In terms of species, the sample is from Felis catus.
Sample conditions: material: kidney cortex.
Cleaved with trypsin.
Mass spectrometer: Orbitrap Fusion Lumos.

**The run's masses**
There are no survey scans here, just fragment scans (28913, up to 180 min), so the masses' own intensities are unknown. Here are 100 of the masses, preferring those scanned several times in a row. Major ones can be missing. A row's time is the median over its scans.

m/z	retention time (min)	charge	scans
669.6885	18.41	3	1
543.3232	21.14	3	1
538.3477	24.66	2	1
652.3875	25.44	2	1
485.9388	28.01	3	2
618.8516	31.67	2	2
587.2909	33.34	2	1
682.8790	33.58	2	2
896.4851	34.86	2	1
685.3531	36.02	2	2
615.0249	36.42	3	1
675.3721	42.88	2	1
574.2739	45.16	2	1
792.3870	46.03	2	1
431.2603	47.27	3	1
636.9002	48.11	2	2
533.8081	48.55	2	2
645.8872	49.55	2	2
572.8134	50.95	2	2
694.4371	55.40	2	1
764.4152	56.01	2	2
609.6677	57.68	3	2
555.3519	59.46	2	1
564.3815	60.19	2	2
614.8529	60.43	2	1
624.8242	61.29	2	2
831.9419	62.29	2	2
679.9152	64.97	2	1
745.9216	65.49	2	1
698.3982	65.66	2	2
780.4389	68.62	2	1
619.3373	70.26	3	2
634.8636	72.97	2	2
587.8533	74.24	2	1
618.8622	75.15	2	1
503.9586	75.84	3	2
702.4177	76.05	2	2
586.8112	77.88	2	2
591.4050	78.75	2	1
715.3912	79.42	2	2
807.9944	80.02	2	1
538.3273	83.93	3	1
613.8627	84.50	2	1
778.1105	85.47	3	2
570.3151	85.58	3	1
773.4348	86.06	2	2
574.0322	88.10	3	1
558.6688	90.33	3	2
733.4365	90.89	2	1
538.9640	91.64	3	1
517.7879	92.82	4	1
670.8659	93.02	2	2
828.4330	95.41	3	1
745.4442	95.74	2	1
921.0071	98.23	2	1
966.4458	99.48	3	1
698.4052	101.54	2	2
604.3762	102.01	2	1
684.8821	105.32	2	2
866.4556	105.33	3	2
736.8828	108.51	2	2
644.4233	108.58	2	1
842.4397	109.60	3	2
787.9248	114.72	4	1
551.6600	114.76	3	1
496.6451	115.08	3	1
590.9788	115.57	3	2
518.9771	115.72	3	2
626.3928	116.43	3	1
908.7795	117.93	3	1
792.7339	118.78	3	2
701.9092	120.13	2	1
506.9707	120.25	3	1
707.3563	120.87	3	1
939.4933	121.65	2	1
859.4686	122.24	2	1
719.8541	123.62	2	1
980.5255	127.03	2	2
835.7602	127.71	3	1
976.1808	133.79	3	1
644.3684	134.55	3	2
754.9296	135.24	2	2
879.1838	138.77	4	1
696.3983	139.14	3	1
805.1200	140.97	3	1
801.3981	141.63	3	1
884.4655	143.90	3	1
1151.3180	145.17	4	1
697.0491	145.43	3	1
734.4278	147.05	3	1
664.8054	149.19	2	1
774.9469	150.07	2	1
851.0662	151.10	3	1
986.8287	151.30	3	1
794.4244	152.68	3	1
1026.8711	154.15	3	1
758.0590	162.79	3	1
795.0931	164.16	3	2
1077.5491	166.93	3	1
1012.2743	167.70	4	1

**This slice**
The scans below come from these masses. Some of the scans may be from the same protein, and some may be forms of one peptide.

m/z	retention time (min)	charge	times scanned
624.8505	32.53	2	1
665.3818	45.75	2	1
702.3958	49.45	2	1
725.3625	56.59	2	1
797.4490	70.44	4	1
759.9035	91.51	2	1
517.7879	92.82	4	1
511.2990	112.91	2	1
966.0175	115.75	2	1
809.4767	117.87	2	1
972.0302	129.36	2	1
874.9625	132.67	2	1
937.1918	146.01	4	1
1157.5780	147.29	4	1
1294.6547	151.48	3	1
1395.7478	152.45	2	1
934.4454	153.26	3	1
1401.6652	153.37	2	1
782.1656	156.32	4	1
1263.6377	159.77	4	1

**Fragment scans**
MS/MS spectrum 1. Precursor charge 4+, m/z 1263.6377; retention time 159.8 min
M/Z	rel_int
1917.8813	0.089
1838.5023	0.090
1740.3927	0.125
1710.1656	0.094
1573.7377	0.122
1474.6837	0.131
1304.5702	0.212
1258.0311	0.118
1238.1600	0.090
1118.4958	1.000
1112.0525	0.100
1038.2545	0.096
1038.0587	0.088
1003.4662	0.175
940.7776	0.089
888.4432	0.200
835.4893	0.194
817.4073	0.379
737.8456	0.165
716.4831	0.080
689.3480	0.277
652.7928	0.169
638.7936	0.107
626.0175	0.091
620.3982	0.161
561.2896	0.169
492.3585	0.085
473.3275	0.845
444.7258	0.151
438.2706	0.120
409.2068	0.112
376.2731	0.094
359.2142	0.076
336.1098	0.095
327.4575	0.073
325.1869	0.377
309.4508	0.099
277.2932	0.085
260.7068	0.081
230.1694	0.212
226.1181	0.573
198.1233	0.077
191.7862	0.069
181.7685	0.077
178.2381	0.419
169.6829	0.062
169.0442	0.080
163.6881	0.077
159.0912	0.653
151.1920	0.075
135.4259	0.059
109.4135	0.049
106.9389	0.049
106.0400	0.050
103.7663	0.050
Ions assigned: 159.0912 imm. W | 198.1233 internal PQ-CO | 226.1181 internal PQ | 230.1694 intact tag | 325.1869 internal VPQ | 359.2142 b1 | 376.2731 y1 | 438.2706 internal PQVI | 473.3275 y2 | 561.2896 b3 | 620.3982 y3 | 689.3480 b4 | 817.4073 b5 | 835.4893 y5 | 888.4432 b6 | 1003.4662 b7 | 1118.4958 b8 | 1304.5702 b9 | 1474.6837 b11 | 1573.7377 b12
Candidate: [TMT6plex]-EAMQQADDWLGVPQVITPEEIIHPDVDEHSVMTYLSQFPK[TMT6plex], probability 90%
From: Calponin-homology (CH) domain-containing protein (FLNB, A0ABI7YC43)

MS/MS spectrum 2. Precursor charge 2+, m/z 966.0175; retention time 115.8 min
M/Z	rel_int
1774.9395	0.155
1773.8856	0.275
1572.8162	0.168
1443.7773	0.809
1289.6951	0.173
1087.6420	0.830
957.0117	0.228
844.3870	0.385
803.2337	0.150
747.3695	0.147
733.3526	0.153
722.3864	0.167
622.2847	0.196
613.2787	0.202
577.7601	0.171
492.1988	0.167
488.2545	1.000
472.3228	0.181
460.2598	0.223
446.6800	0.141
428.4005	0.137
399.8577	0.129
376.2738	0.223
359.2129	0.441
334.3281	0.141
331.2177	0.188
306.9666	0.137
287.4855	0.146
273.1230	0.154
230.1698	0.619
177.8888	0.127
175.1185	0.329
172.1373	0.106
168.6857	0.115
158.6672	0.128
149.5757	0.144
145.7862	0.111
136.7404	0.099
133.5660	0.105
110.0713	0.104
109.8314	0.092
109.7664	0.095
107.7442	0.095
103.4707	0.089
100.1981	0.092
Ions assigned: 175.1185 y1 | 230.1698 intact tag | 331.2177 a1 | 359.2129 b1 | 460.2598 a2 | 472.3228 y4 | 488.2545 b2 | 722.3864 y15++ | 844.3870 b6 | 957.0117 prec-H2O++ | 1087.6420 y11 | 1289.6951 y13 | 1443.7773 y15 | 1572.8162 y16
Candidate: [TMT6plex]-EEPGSDSGTTAVVALIR, probability 90%
From: protein-serine/threonine phosphatase (PPM1G, A0ABI7X5V2)

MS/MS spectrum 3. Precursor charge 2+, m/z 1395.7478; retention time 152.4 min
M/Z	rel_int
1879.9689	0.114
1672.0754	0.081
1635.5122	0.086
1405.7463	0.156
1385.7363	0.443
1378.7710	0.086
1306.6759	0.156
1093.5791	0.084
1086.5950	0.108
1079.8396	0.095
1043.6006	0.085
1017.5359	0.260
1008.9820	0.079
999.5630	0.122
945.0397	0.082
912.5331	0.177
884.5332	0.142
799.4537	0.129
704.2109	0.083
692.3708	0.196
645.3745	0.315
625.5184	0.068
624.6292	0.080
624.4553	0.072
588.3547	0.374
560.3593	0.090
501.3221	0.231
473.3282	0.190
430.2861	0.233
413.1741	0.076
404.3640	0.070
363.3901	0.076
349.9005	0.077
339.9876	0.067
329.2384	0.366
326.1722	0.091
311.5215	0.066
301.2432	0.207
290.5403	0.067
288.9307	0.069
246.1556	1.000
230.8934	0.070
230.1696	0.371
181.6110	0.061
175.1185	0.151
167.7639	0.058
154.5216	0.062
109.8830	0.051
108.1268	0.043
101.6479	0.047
Ions assigned: 175.1185 y1 | 230.1696 intact tag | 246.1556 y2 | 301.2432 a1 | 326.1722 internal PVE | 329.2384 b1 | 430.2861 b2 | 473.3282 a3 | 501.3221 b3 | 560.3593 a4 | 588.3547 b4 | 645.3745 b5 | 692.3708 y6 | 799.4537 b7 | 884.5332 a8 | 912.5331 b8 | 999.5630 b9 | 1017.5359 y9 | 1086.5950 b10 | 1306.6759 b12 | 1385.7363 y13 | 1405.7463 b13
Candidate: [TMT6plex]-VTASGPGLSSYGVPASLPVEFAIDAR, probability 99%
From: Calponin-homology (CH) domain-containing protein (FLNB, A0ABI7YC43)

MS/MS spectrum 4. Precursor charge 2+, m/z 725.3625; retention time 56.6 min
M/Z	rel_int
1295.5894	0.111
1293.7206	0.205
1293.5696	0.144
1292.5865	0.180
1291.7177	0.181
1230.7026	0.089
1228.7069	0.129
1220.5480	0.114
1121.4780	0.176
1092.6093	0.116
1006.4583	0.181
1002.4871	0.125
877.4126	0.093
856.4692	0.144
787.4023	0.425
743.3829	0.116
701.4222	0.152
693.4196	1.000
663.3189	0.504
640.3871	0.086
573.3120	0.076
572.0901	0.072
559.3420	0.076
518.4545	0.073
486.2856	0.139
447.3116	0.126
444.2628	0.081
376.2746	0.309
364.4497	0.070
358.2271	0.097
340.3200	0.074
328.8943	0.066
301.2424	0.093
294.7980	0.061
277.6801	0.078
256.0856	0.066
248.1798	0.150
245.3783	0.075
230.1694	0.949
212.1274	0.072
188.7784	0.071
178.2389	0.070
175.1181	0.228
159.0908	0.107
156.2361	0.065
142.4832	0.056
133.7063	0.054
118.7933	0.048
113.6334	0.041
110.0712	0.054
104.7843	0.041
Ions assigned: 159.0908 imm. W | 175.1181 y1 | 230.1694 intact tag | 301.2424 a1 | 444.2628 b2 | 573.3120 b3 | 663.3189 y5 | 787.4023 b5 | 877.4126 y7 | 1002.4871 b7 | 1006.4583 y8 | 1121.4780 y9
Candidate: [TMT6plex]-VDEVDSQSWR, probability 99%
From: Calponin-homology (CH) domain-containing protein (FLNB, A0ABI7YC43)

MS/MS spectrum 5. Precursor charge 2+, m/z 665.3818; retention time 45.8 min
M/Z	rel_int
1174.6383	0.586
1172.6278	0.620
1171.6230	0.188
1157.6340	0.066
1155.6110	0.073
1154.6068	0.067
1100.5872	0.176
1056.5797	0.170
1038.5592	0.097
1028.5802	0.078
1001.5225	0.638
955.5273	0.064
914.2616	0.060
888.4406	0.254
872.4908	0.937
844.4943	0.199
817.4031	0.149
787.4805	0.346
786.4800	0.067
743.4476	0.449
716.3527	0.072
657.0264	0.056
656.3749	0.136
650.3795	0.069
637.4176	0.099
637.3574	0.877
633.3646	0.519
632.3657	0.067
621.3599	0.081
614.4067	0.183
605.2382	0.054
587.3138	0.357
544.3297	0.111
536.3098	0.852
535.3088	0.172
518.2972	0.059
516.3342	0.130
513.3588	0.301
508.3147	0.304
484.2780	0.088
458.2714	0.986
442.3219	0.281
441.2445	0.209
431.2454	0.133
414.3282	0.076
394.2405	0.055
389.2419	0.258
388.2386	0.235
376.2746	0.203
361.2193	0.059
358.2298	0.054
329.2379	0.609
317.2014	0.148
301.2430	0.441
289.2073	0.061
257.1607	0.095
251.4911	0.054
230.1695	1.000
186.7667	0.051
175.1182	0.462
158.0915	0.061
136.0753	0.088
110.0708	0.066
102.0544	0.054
Ions assigned: 102.0544 imm. E | 158.0915 y1-NH3 | 175.1182 y1 | 230.1695 intact tag | 257.1607 y2-NH3 | 301.2430 a1 | 329.2379 b1 | 361.2193 y3 | 414.3282 a2 | 441.2445 y4-NH3 | 442.3219 b2 | 458.2714 y4 | 513.3588 b3 | 587.3138 y5 | 614.4067 b4 | 656.3749 prec-H2O++ | 716.3527 y6 | 743.4476 b5 | 817.4031 y7 | 844.4943 a6 | 872.4908 b6 | 888.4406 y8 | 1001.5225 y9 | 1028.5802 a8 | 1038.5592 b8-H2O | 1056.5797 b8
Candidate: [TMT6plex]-VLATEEPSVR, probability 99%
From: Sepiapterin reductase (SPR, A0ABI7XKL8)

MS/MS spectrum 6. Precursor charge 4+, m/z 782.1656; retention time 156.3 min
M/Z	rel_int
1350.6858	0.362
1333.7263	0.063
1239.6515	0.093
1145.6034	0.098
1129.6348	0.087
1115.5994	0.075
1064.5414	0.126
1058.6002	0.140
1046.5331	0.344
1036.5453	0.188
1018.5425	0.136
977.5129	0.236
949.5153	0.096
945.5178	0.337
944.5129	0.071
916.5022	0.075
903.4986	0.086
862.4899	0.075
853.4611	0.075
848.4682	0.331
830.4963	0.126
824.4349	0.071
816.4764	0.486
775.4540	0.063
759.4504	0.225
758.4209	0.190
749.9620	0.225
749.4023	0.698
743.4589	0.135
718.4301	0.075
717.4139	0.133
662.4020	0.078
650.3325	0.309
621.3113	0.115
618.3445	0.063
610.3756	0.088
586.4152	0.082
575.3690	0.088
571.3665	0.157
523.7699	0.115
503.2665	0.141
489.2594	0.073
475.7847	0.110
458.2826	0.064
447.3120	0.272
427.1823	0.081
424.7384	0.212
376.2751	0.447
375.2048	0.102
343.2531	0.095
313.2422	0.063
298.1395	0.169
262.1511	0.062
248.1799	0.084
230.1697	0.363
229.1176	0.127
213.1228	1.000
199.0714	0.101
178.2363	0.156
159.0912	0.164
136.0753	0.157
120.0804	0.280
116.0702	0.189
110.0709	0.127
Ions assigned: 120.0804 imm. F | 229.1176 internal VE | 230.1697 intact tag | 376.2751 y1 | 447.3120 y2 | 503.2665 b3 | 575.3690 y3 | 650.3325 b4 | 662.4020 y4 | 749.4023 b5 | 758.4209 y13-H2O++ | 759.4504 y5 | 816.4764 y6 | 848.4682 b6 | 945.5178 y7 | 949.5153 a7 | 977.5129 b7 | 1036.5453 a8 | 1046.5331 b8-H2O | 1058.6002 y8 | 1064.5414 b8 | 1129.6348 y9 | 1145.6034 b9-H2O | 1333.7263 y11
Candidate: [TMT6plex]-SADFVVESVGSEVGSLGFAIEGPSQAK[TMT6plex], probability 99%
From: Calponin-homology (CH) domain-containing protein (FLNB, A0ABI7YC43)

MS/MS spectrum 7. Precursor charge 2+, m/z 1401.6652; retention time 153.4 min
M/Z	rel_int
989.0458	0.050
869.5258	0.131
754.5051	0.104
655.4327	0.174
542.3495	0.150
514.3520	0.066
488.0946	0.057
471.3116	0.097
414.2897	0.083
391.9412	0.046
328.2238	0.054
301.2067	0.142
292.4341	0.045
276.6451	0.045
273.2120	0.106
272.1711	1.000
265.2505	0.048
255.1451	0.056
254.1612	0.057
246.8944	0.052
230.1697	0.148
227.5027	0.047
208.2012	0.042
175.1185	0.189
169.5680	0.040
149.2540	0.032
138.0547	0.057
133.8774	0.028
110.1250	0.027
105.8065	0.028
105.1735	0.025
Ions assigned: 175.1185 y1 | 230.1697 intact tag | 254.1612 y2-H2O | 255.1451 y2-NH3 | 272.1711 y2 | 273.2120 a1 | 301.2067 b1 | 414.2897 b2 | 471.3116 b3 | 514.3520 a4 | 542.3495 b4 | 655.4327 b5 | 754.5051 b6 | 869.5258 b7
Candidate: [TMT6plex]-ALGALVDSC[Carbamidomethyl]APGLC[Carbamidomethyl]PDWESWDPR picked at isotope +1, probability 90%
From: Calponin-homology (CH) domain-containing protein (FLNB, A0ABI7YC43)

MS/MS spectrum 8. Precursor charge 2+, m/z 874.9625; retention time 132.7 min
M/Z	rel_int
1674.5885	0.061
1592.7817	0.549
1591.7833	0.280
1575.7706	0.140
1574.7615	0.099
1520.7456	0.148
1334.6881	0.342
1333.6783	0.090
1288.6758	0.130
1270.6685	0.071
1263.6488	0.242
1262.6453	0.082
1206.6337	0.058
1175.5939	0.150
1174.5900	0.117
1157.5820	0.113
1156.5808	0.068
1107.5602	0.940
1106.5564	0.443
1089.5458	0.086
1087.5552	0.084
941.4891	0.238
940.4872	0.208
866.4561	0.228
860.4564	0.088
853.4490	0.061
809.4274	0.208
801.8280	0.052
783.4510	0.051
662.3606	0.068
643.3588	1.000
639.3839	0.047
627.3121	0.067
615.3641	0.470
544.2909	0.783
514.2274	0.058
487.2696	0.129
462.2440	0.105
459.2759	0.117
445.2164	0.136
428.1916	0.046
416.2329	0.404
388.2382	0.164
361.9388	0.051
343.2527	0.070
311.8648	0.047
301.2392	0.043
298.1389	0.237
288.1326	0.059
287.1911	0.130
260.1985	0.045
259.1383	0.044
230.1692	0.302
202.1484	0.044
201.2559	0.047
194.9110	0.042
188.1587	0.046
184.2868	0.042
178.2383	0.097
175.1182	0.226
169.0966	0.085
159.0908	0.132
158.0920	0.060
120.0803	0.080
Ions assigned: 120.0803 imm. F | 158.0920 y1-NH3 | 159.0908 imm. W | 169.0966 internal PA | 175.1182 y1 | 230.1692 intact tag | 259.1383 y2-NH3 | 287.1911 b1 | 288.1326 internal WT | 298.1389 internal PAE | 388.2382 a2 | 416.2329 b2 | 445.2164 y3-NH3 | 459.2759 a3 | 462.2440 y3 | 487.2696 b3 | 544.2909 b4 | 615.3641 a5 | 643.3588 b5 | 662.3606 y5 | 809.4274 y6 | 940.4872 b8 | 941.4891 b8 13C | 1087.5552 b9 | 1106.5564 y9 | 1156.5808 b10-H2O | 1174.5900 b10 | 1175.5939 b10 13C | 1262.6453 y11 | 1333.6783 y12
Candidate: [TMT6plex]-GEAGVPAEFSIWTR, probability 99%
From: Calponin-homology (CH) domain-containing protein (FLNB, A0ABI7YC43)

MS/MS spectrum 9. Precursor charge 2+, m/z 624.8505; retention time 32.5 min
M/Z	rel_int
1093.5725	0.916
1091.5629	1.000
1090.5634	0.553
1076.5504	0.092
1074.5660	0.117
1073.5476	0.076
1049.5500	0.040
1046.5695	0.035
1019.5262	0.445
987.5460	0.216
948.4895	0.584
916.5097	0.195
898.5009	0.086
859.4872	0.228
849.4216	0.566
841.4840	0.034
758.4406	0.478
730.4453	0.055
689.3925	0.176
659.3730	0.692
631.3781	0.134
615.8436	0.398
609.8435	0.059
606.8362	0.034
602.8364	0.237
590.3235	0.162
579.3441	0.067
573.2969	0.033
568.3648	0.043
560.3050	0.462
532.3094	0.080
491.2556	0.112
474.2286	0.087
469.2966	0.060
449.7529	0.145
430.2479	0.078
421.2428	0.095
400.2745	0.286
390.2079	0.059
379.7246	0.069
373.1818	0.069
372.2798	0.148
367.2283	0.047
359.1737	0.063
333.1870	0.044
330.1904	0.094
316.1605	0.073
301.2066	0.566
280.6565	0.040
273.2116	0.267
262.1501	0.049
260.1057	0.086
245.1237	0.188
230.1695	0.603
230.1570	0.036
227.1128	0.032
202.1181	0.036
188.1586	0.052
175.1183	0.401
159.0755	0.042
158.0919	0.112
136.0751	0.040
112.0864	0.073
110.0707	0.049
Ions assigned: 112.0864 imm. R-NH3 | 158.0919 y1-NH3 | 159.0755 internal TG | 175.1183 y1 | 230.1695 intact tag | 245.1237 y2-NH3 | 260.1057 internal VC[Carbamidomethyl] | 262.1501 y2 | 273.2116 a1 | 301.2066 b1 | 316.1605 y3-NH3 | 333.1870 y3 | 359.1737 internal VC[Carbamidomethyl]V | 372.2798 a2 | 373.1818 y4-NH3 | 390.2079 y4 | 400.2745 b2 | 474.2286 y5-NH3 | 491.2556 y5 | 532.3094 a3 | 560.3050 b3 | 573.2969 y6-NH3 | 590.3235 y6 | 615.8436 prec-H2O++ | 631.3781 a4 | 659.3730 b4 | 689.3925 y7 | 730.4453 a5 | 758.4406 b5 | 841.4840 b6-H2O | 849.4216 y8 | 859.4872 b6 | 898.5009 b7-H2O | 916.5097 b7 | 948.4895 y9 | 987.5460 b8
Candidate: [TMT6plex]-AVC[Carbamidomethyl]VVTGASR, probability 99%
From: Sepiapterin reductase (SPR, A0ABI7XKL8)

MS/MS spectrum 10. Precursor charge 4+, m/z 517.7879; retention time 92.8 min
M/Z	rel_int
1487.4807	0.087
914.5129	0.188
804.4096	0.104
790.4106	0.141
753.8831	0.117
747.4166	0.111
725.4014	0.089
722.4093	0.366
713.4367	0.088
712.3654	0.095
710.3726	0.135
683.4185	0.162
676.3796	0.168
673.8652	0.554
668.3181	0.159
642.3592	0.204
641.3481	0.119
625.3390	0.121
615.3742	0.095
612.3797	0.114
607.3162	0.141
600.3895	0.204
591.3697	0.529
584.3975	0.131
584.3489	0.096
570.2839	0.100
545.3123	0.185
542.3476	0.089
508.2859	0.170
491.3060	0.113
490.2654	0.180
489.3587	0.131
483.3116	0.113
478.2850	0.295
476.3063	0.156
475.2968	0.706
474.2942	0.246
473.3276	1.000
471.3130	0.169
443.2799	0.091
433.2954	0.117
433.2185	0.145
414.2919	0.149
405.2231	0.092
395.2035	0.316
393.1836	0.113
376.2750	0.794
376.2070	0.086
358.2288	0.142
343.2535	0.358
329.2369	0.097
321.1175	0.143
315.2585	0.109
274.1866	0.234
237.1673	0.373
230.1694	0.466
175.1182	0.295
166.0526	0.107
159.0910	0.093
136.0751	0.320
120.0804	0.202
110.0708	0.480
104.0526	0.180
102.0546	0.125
Ions assigned: 104.0526 imm. M | 110.0708 imm. H | 120.0804 imm. F | 230.1694 intact tag | 237.1673 y2++ | 376.2750 y1 | 433.2185 internal PPTH | 473.3276 y2 | 478.2850 b2 | 591.3697 b3 | 625.3390 y10++ | 673.8652 y11++ | 712.3654 b11++ | 722.4093 b4 | 753.8831 b12-H2O++ | 914.5129 y7
Candidate: [TMT6plex]-FTLMPPTHPGDTAPK[TMT6plex], probability 99%
From: Mannosyl-oligosaccharide glucosidase (MOGS, A0ABI7Y258)

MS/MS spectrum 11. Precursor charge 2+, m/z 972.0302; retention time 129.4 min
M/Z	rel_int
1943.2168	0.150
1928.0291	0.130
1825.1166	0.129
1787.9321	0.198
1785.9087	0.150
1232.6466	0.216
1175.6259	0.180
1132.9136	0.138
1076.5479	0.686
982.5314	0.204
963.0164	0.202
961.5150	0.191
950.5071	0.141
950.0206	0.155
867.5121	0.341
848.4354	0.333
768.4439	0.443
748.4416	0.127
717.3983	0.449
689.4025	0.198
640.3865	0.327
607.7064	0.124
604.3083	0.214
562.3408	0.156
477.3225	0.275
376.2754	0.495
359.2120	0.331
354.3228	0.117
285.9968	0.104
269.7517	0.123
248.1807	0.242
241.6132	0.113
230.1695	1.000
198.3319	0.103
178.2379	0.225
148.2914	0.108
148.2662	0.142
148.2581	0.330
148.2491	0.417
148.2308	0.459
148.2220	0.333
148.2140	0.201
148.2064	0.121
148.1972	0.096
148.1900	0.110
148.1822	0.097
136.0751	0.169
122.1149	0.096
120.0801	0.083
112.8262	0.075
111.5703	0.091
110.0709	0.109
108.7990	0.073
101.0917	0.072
Ions assigned: 136.0751 imm. Y | 230.1695 intact tag | 359.2120 b1 | 376.2754 y1 | 477.3225 y2 | 604.3083 b4 | 640.3865 y3 | 689.4025 a5 | 717.3983 b5 | 768.4439 y5 | 848.4354 b6 | 867.5121 y6 | 961.5150 b7 | 963.0164 prec-H2O++ | 982.5314 y7 | 1076.5479 b8 | 1175.6259 b9 | 1232.6466 b10
Candidate: [TMT6plex]-ETSGLMLDVGAYTK[TMT6plex], probability 99%
From: Phospholysine phosphohistidine inorganic pyrophosphate phosphatase (LHPP, A0ABI7WQA4)

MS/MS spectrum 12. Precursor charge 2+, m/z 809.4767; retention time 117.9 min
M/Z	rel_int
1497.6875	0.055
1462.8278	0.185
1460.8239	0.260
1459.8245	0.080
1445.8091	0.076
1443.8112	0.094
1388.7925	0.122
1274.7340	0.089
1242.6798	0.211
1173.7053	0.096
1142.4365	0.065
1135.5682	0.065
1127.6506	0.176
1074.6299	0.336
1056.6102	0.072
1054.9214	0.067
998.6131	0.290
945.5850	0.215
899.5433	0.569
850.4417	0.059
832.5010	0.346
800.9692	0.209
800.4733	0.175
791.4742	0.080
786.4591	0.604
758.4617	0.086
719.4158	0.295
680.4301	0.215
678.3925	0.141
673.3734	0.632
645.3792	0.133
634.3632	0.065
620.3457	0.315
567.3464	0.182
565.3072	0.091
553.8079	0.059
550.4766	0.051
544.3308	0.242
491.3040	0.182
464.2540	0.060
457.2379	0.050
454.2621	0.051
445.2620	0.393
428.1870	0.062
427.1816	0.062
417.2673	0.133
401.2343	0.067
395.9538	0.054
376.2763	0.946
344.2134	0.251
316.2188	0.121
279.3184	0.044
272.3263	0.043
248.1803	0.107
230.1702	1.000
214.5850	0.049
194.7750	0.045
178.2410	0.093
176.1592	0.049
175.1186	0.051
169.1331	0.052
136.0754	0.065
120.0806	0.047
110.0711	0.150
Ions assigned: 230.1702 intact tag | 316.2188 a1 | 344.2134 b1 | 376.2763 y1 | 417.2673 a2 | 445.2620 b2 | 491.3040 y2 | 544.3308 b3 | 620.3457 y3 | 645.3792 a4 | 673.3734 b4 | 719.4158 y4 | 758.4617 a5 | 786.4591 b5 | 800.4733 prec-H2O++ | 800.9692 prec-NH3++ | 832.5010 y5 | 899.5433 b6 | 945.5850 y6 | 998.6131 b7 | 1056.6102 y7-H2O | 1074.6299 y7 | 1127.6506 b8 | 1173.7053 y8 | 1242.6798 b9 | 1274.7340 y9
Candidate: [TMT6plex]-NTVELLVEDK[TMT6plex], probability 99%
From: Calponin-homology (CH) domain-containing protein (FLNB, A0ABI7YC43)

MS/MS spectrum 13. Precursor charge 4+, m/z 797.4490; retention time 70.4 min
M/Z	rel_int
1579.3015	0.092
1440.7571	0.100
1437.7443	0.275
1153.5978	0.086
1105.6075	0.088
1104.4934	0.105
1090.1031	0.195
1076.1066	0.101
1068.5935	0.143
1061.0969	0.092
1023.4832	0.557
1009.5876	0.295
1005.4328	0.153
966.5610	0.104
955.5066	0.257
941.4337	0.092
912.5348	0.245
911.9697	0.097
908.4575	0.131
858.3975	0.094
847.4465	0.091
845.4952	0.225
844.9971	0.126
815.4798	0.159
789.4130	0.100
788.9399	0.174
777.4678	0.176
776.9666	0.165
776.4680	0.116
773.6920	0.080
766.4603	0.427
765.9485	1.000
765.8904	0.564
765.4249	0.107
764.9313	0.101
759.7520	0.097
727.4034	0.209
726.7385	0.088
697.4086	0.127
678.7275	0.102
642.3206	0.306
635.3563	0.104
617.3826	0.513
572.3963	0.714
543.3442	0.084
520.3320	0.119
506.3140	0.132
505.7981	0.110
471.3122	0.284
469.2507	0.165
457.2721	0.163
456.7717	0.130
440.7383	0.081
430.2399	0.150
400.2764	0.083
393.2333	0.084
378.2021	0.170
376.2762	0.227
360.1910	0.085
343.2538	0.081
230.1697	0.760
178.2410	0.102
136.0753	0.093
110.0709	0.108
Ions assigned: 110.0709 imm. H | 230.1697 intact tag | 343.2538 b1 | 376.2762 y1 | 400.2764 b2 | 456.7717 y7++ | 471.3122 b3 | 520.3320 y3 | 543.3442 internal GQK[TMT6plex] | 617.3826 y4 | 697.4086 b5 | 726.7385 b17+++ | 776.4680 y11++ | 776.9666 y11++ 13C | 777.4678 y11++ 13C2 | 815.4798 y6 | 844.9971 y12++ | 845.4952 y12++ 13C | 912.5348 y7 | 955.5066 b8 | 1009.5876 y8 | 1068.5935 b9
Candidate: [TMT6plex]-LGAPENSGISTLEHGQK[TMT6plex]PPPTPSGK[TMT6plex], probability 99%
From: FERM, ARHGEF and pleckstrin domain-containing protein 1 (FARP1, A0ABI7YJ78)

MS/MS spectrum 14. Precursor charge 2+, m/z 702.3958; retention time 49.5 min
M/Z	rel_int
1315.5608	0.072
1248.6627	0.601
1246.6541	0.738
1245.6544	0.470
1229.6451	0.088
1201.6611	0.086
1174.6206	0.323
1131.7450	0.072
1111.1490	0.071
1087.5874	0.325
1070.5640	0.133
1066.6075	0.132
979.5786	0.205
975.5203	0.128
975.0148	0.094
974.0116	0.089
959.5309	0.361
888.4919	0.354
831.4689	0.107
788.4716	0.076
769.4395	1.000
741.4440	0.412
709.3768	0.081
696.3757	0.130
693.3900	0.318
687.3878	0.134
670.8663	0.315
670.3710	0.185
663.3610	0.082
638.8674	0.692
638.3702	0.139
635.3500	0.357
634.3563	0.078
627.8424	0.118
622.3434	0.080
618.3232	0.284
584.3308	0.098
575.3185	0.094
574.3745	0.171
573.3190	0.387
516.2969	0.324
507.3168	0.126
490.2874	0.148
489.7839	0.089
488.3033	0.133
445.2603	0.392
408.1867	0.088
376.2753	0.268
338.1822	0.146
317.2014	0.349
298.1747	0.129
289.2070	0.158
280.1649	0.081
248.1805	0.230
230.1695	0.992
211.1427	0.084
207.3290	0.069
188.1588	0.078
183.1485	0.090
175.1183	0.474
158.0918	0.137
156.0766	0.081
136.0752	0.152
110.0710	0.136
Ions assigned: 136.0752 imm. Y | 158.0918 y1-NH3 | 175.1183 y1 | 183.1485 internal PL-CO | 211.1427 internal PL | 230.1695 intact tag | 280.1649 internal PLS-H2O | 289.2070 a1 | 298.1747 internal PLS | 317.2014 b1 | 338.1822 y2 | 408.1867 y3-NH3 | 445.2603 b2 | 488.3033 a3 | 516.2969 b3 | 573.3190 b4 | 618.3232 y5-NH3 | 635.3500 y5 | 670.3710 b5 | 693.3900 prec-H2O++ | 741.4440 a6 | 769.4395 b6 | 831.4689 y7 | 888.4919 y8 | 959.5309 y9 | 979.5786 b8 | 1066.6075 b9 | 1070.5640 y10-NH3 | 1087.5874 y10
Candidate: [TMT6plex]-SQAGPVPLSYR, probability 99%
From: Mannosyl-oligosaccharide glucosidase (MOGS, A0ABI7Y258)

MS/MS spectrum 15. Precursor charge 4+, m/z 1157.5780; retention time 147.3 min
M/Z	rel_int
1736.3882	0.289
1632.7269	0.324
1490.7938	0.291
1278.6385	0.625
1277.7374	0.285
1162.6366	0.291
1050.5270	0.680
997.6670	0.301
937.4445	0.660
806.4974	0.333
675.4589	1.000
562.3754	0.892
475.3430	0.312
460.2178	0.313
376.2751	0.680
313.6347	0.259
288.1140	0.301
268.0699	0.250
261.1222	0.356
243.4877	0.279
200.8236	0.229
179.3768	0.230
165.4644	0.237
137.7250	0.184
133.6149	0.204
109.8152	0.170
Ions assigned: 261.1222 internal PY | 376.2751 y1 | 475.3430 y2 | 562.3754 y3 | 675.4589 y4 | 806.4974 y5 | 937.4445 b7 | 1050.5270 b8 | 1278.6385 b10
Candidate: [TMT6plex]-GDFTETGLVEPVNIVDNGDGTHTVTYTPSQEGPYMISVK[TMT6plex] picked at isotope +1, probability 30%; else [TMT6plex]-GDFTETGLVEPVNIVDN[Deamidated]GDGTHTVTYTPSQEGPYMISVK[TMT6plex], probability 25%
From: Calponin-homology (CH) domain-containing protein (FLNB, A0ABI7YC43), if the peptide is right

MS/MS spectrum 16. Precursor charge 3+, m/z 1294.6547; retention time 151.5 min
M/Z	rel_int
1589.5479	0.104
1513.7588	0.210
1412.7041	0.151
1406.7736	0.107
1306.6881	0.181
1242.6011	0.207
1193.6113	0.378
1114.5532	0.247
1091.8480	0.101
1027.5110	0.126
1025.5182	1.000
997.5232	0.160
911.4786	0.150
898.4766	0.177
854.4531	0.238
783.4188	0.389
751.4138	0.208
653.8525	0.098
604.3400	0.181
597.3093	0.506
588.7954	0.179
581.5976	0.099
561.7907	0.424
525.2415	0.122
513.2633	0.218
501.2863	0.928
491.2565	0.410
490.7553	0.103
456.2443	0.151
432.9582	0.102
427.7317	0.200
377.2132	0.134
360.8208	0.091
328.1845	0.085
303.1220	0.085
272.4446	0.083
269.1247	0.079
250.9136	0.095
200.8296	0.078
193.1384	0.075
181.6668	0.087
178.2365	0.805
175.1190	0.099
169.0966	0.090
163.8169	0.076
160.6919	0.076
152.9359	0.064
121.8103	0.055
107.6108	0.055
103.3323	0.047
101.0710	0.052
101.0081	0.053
Ions assigned: 101.0710 imm. Q | 169.0966 internal PA | 175.1190 y1 | 269.1247 internal GNP | 377.2132 y3 | 491.2565 y4 | 501.2863 b3 | 525.2415 internal PGQAGN | 604.3400 y5 | 751.4138 y6 | 783.4188 b6 | 854.4531 b7 | 898.4766 y7 | 911.4786 b8 | 997.5232 a9 | 1025.5182 b9 | 1027.5110 y8 | 1114.5532 y9 | 1193.6113 b11 | 1242.6011 y10 | 1306.6881 b12 | 1412.7041 y12 | 1513.7588 y13
Candidate: [TMT6plex]-VGDPGQAGNPALVSAYGAGLEGGTTGIQSEFFINTTR, probability 99%
From: Calponin-homology (CH) domain-containing protein (FLNB, A0ABI7YC43)

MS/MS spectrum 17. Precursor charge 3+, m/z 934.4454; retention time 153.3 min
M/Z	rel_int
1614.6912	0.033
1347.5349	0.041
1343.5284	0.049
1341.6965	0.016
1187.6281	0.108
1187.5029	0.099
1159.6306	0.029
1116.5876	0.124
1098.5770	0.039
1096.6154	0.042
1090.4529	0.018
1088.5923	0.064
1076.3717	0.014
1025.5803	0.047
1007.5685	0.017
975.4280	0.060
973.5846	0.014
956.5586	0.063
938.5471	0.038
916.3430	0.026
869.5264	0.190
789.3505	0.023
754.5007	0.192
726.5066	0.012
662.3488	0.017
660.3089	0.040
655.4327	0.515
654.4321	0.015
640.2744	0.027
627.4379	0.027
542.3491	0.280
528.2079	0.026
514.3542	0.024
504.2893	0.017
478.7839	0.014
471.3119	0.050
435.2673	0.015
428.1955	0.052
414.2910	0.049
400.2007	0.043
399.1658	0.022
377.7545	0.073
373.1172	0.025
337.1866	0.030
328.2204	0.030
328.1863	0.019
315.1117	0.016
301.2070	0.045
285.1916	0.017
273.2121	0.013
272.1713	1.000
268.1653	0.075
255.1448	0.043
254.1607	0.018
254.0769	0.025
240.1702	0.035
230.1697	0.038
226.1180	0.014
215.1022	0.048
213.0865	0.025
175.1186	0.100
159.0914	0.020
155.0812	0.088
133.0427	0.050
Ions assigned: 133.0427 imm. C(cam) | 155.0812 internal PG | 159.0914 imm. W | 175.1186 y1 | 213.0865 internal PD | 215.1022 internal VD | 226.1180 internal APG | 230.1697 intact tag | 254.1607 y2-H2O | 255.1448 y2-NH3 | 268.1653 internal PGL | 272.1713 y2 | 273.2121 a1 | 301.2070 b1 | 328.1863 internal LVD | 373.1172 internal C[Carbamidomethyl]PD | 399.1658 internal PDW | 414.2910 b2 | 428.1955 internal PGLC[Carbamidomethyl] | 471.3119 b3 | 514.3542 a4 | 528.2079 internal PDWE | 542.3491 b4 | 627.4379 a5 | 640.2744 internal PGLC[Carbamidomethyl]PD | 655.4327 b5 | 660.3089 y5 | 726.5066 a6 | 754.5007 b6 | 789.3505 y6 | 869.5264 b7 | 938.5471 b8-H2O | 956.5586 b8 | 975.4280 y7 | 1088.5923 a9 | 1090.4529 y8 | 1098.5770 b9-H2O | 1116.5876 b9 | 1159.6306 a10 | 1187.5029 y9 | 1187.6281 b10 | 1341.6965 b12 | 1347.5349 y10 | 1614.6912 y13
Candidate: [TMT6plex]-ALGALVDSC[Carbamidomethyl]APGLC[Carbamidomethyl]PDWESWDPR, probability 99%
From: Calponin-homology (CH) domain-containing protein (FLNB, A0ABI7YC43)

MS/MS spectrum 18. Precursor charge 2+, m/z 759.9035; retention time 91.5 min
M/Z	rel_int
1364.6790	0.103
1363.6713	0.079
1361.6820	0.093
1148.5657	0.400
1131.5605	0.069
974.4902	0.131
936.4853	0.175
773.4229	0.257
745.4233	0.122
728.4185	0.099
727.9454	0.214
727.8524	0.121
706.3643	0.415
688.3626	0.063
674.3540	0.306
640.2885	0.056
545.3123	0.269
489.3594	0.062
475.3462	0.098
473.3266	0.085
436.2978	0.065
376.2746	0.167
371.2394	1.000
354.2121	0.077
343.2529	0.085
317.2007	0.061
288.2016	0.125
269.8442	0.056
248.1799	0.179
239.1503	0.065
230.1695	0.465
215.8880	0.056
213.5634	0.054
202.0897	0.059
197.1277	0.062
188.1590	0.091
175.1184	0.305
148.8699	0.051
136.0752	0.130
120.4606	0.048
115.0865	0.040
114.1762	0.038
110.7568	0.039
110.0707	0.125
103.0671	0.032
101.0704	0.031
Ions assigned: 136.0752 imm. Y | 175.1184 y1 | 197.1277 internal PV | 230.1695 intact tag | 317.2007 b1 | 354.2121 y3-NH3 | 371.2394 y3 | 545.3123 b3 | 674.3540 b4 | 745.4233 a5 | 773.4229 b5 | 936.4853 b6 | 974.4902 y8 | 1148.5657 b8
Candidate: [TMT6plex]-SLDEVYPDPVR, probability 99%
From: Alanine--tRNA ligase (AARS2, A0ABI7YUM6)

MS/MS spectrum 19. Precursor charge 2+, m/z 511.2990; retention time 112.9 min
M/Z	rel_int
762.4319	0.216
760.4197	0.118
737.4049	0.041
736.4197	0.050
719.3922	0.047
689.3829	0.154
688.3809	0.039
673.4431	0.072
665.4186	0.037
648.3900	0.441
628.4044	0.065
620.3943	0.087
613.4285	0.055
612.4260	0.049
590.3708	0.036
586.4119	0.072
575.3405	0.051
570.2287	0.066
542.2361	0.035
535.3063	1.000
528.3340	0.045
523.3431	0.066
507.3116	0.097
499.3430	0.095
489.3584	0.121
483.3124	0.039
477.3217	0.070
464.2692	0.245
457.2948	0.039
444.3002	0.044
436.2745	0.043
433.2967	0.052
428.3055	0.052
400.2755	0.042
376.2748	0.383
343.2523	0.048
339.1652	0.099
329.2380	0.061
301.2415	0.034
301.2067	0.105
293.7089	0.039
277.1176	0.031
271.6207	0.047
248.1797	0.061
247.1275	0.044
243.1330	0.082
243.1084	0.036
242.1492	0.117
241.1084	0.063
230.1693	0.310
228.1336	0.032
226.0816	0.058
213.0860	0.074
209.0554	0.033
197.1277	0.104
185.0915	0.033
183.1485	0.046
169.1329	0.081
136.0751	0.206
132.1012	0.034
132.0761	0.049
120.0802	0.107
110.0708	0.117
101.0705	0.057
Ions assigned: 101.0705 imm. Q | 132.1012 y1 | 136.0751 imm. Y | 230.1693 intact tag | 242.1492 y2-H2O | 243.1330 y2-NH3 | 301.2067 b1 | 436.2745 a2 | 464.2692 b2 | 507.3116 a3 | 535.3063 b3 | 620.3943 a4 | 648.3900 b4 | 762.4319 b5
Candidate: [TMT6plex]-AYALNQL, probability 98%
From: Alanine--tRNA ligase (AARS2, A0ABI7YUM6)

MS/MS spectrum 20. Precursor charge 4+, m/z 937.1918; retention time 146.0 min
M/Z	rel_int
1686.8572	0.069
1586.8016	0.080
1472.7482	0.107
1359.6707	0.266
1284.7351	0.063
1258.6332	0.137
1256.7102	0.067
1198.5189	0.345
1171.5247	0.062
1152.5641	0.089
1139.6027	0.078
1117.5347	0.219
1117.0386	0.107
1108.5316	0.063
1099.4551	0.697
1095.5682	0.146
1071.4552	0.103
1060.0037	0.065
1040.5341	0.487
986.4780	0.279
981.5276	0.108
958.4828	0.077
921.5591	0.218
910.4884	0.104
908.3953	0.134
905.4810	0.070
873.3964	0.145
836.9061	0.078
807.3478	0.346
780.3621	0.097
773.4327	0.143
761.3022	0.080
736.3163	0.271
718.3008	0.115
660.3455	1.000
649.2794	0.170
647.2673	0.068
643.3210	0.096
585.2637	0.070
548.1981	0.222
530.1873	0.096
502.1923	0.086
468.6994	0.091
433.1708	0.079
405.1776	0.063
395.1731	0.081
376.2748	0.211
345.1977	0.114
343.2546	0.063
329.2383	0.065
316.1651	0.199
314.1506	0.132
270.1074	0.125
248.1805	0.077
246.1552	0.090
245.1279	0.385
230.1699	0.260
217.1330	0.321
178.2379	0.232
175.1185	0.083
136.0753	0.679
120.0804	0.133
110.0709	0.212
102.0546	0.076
Ions assigned: 102.0546 imm. E | 110.0709 imm. H | 120.0804 imm. F | 136.0753 imm. Y | 175.1185 y1 | 230.1699 intact tag | 245.1279 y4-NH3++ | 270.1074 internal PGD | 316.1651 internal PFA | 345.1977 b1 | 433.1708 internal PGDY | 548.1981 internal PGDYD | 585.2637 internal PFAPGD | 643.3210 y6-NH3 | 647.2673 internal PGDYDV | 649.2794 b4 | 660.3455 y6 | 718.3008 b5-H2O | 736.3163 b5 | 773.4327 y7 | 807.3478 b6 | 910.4884 y8 | 981.5276 y9 | 1060.0037 y20-NH3++ | 1071.4552 a8 | 1095.5682 y11 | 1099.4551 b8 | 1108.5316 y21-NH3++ | 1117.0386 y21++ | 1117.5347 y21++ 13C | 1152.5641 y22++ | 1198.5189 b9 | 1258.6332 y12 | 1359.6707 y13 | 1472.7482 y14 | 1586.8016 y15
Candidate: [TMT6plex]-DGSC[Carbamidomethyl]SAEYVPFAPGDYDVNITYGGAHIPGSPFR, probability 99%
From: Calponin-homology (CH) domain-containing protein (FLNB, A0ABI7YC43)

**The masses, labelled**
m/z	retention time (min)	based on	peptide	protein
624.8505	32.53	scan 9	[TMT6plex]-AVC[Carbamidomethyl]VVTGASR	SPR
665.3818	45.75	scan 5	[TMT6plex]-VLATEEPSVR	SPR
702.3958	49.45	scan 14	[TMT6plex]-SQAGPVPLSYR	MOGS
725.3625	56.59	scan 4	[TMT6plex]-VDEVDSQSWR	FLNB
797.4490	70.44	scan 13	[TMT6plex]-LGAPENSGISTLEHGQK[TMT6plex]PPPTPSGK[TMT6plex]	FARP1
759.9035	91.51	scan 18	[TMT6plex]-SLDEVYPDPVR	AARS2
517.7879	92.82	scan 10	[TMT6plex]-FTLMPPTHPGDTAPK[TMT6plex]	MOGS
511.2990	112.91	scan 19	[TMT6plex]-AYALNQL	AARS2
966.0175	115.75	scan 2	[TMT6plex]-EEPGSDSGTTAVVALIR	PPM1G
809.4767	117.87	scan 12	[TMT6plex]-NTVELLVEDK[TMT6plex]	FLNB
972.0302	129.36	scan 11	[TMT6plex]-ETSGLMLDVGAYTK[TMT6plex]	LHPP
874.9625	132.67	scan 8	[TMT6plex]-GEAGVPAEFSIWTR	FLNB
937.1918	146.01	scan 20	[TMT6plex]-DGSC[Carbamidomethyl]SAEYVPFAPGDYDVNITYGGAHIPGSPFR	FLNB
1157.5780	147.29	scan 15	[TMT6plex]-GDFTETGLVEPVNIVDNGDGTHTVTYTPSQEGPYMISVK[TMT6plex] picked at isotope +1 (only a guess)	FLNB, if the peptide is right
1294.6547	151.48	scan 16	[TMT6plex]-VGDPGQAGNPALVSAYGAGLEGGTTGIQSEFFINTTR	FLNB
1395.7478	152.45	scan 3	[TMT6plex]-VTASGPGLSSYGVPASLPVEFAIDAR	FLNB
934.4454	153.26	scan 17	[TMT6plex]-ALGALVDSC[Carbamidomethyl]APGLC[Carbamidomethyl]PDWESWDPR	FLNB
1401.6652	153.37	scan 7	[TMT6plex]-ALGALVDSC[Carbamidomethyl]APGLC[Carbamidomethyl]PDWESWDPR picked at isotope +1	FLNB
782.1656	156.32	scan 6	[TMT6plex]-SADFVVESVGSEVGSLGFAIEGPSQAK[TMT6plex]	FLNB
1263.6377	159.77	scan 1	[TMT6plex]-EAMQQADDWLGVPQVITPEEIIHPDVDEHSVMTYLSQFPK[TMT6plex]	FLNB

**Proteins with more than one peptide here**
- Scans 1, 3, 4, 6, 7, 8, 12, 16, 17 and 20: 9 peptides of Calponin-homology (CH) domain-containing protein (FLNB, A0ABI7YC43). These scans cover residues 170-192, 200-239, 400-409, 567-593, 1380-1412, 1464-1473, 1551-1576, 2237-2250 and 2406-2442 of its 2633 residues. Scan 15 may belong here too.
- Scans 5 and 9: 2 peptides of Sepiapterin reductase (SPR, A0ABI7XKL8). These scans cover residues 14-23 and 189-198 of its 267 residues.
- Scans 10 and 14: 2 peptides of Mannosyl-oligosaccharide glucosidase (MOGS, A0ABI7Y258). These scans cover residues 239-253 and 550-560 of its 836 residues.
- Scans 18 and 19: 2 peptides of Alanine--tRNA ligase (AARS2, A0ABI7YUM6). These scans cover residues 712-722 and 979-985 of its 985 residues.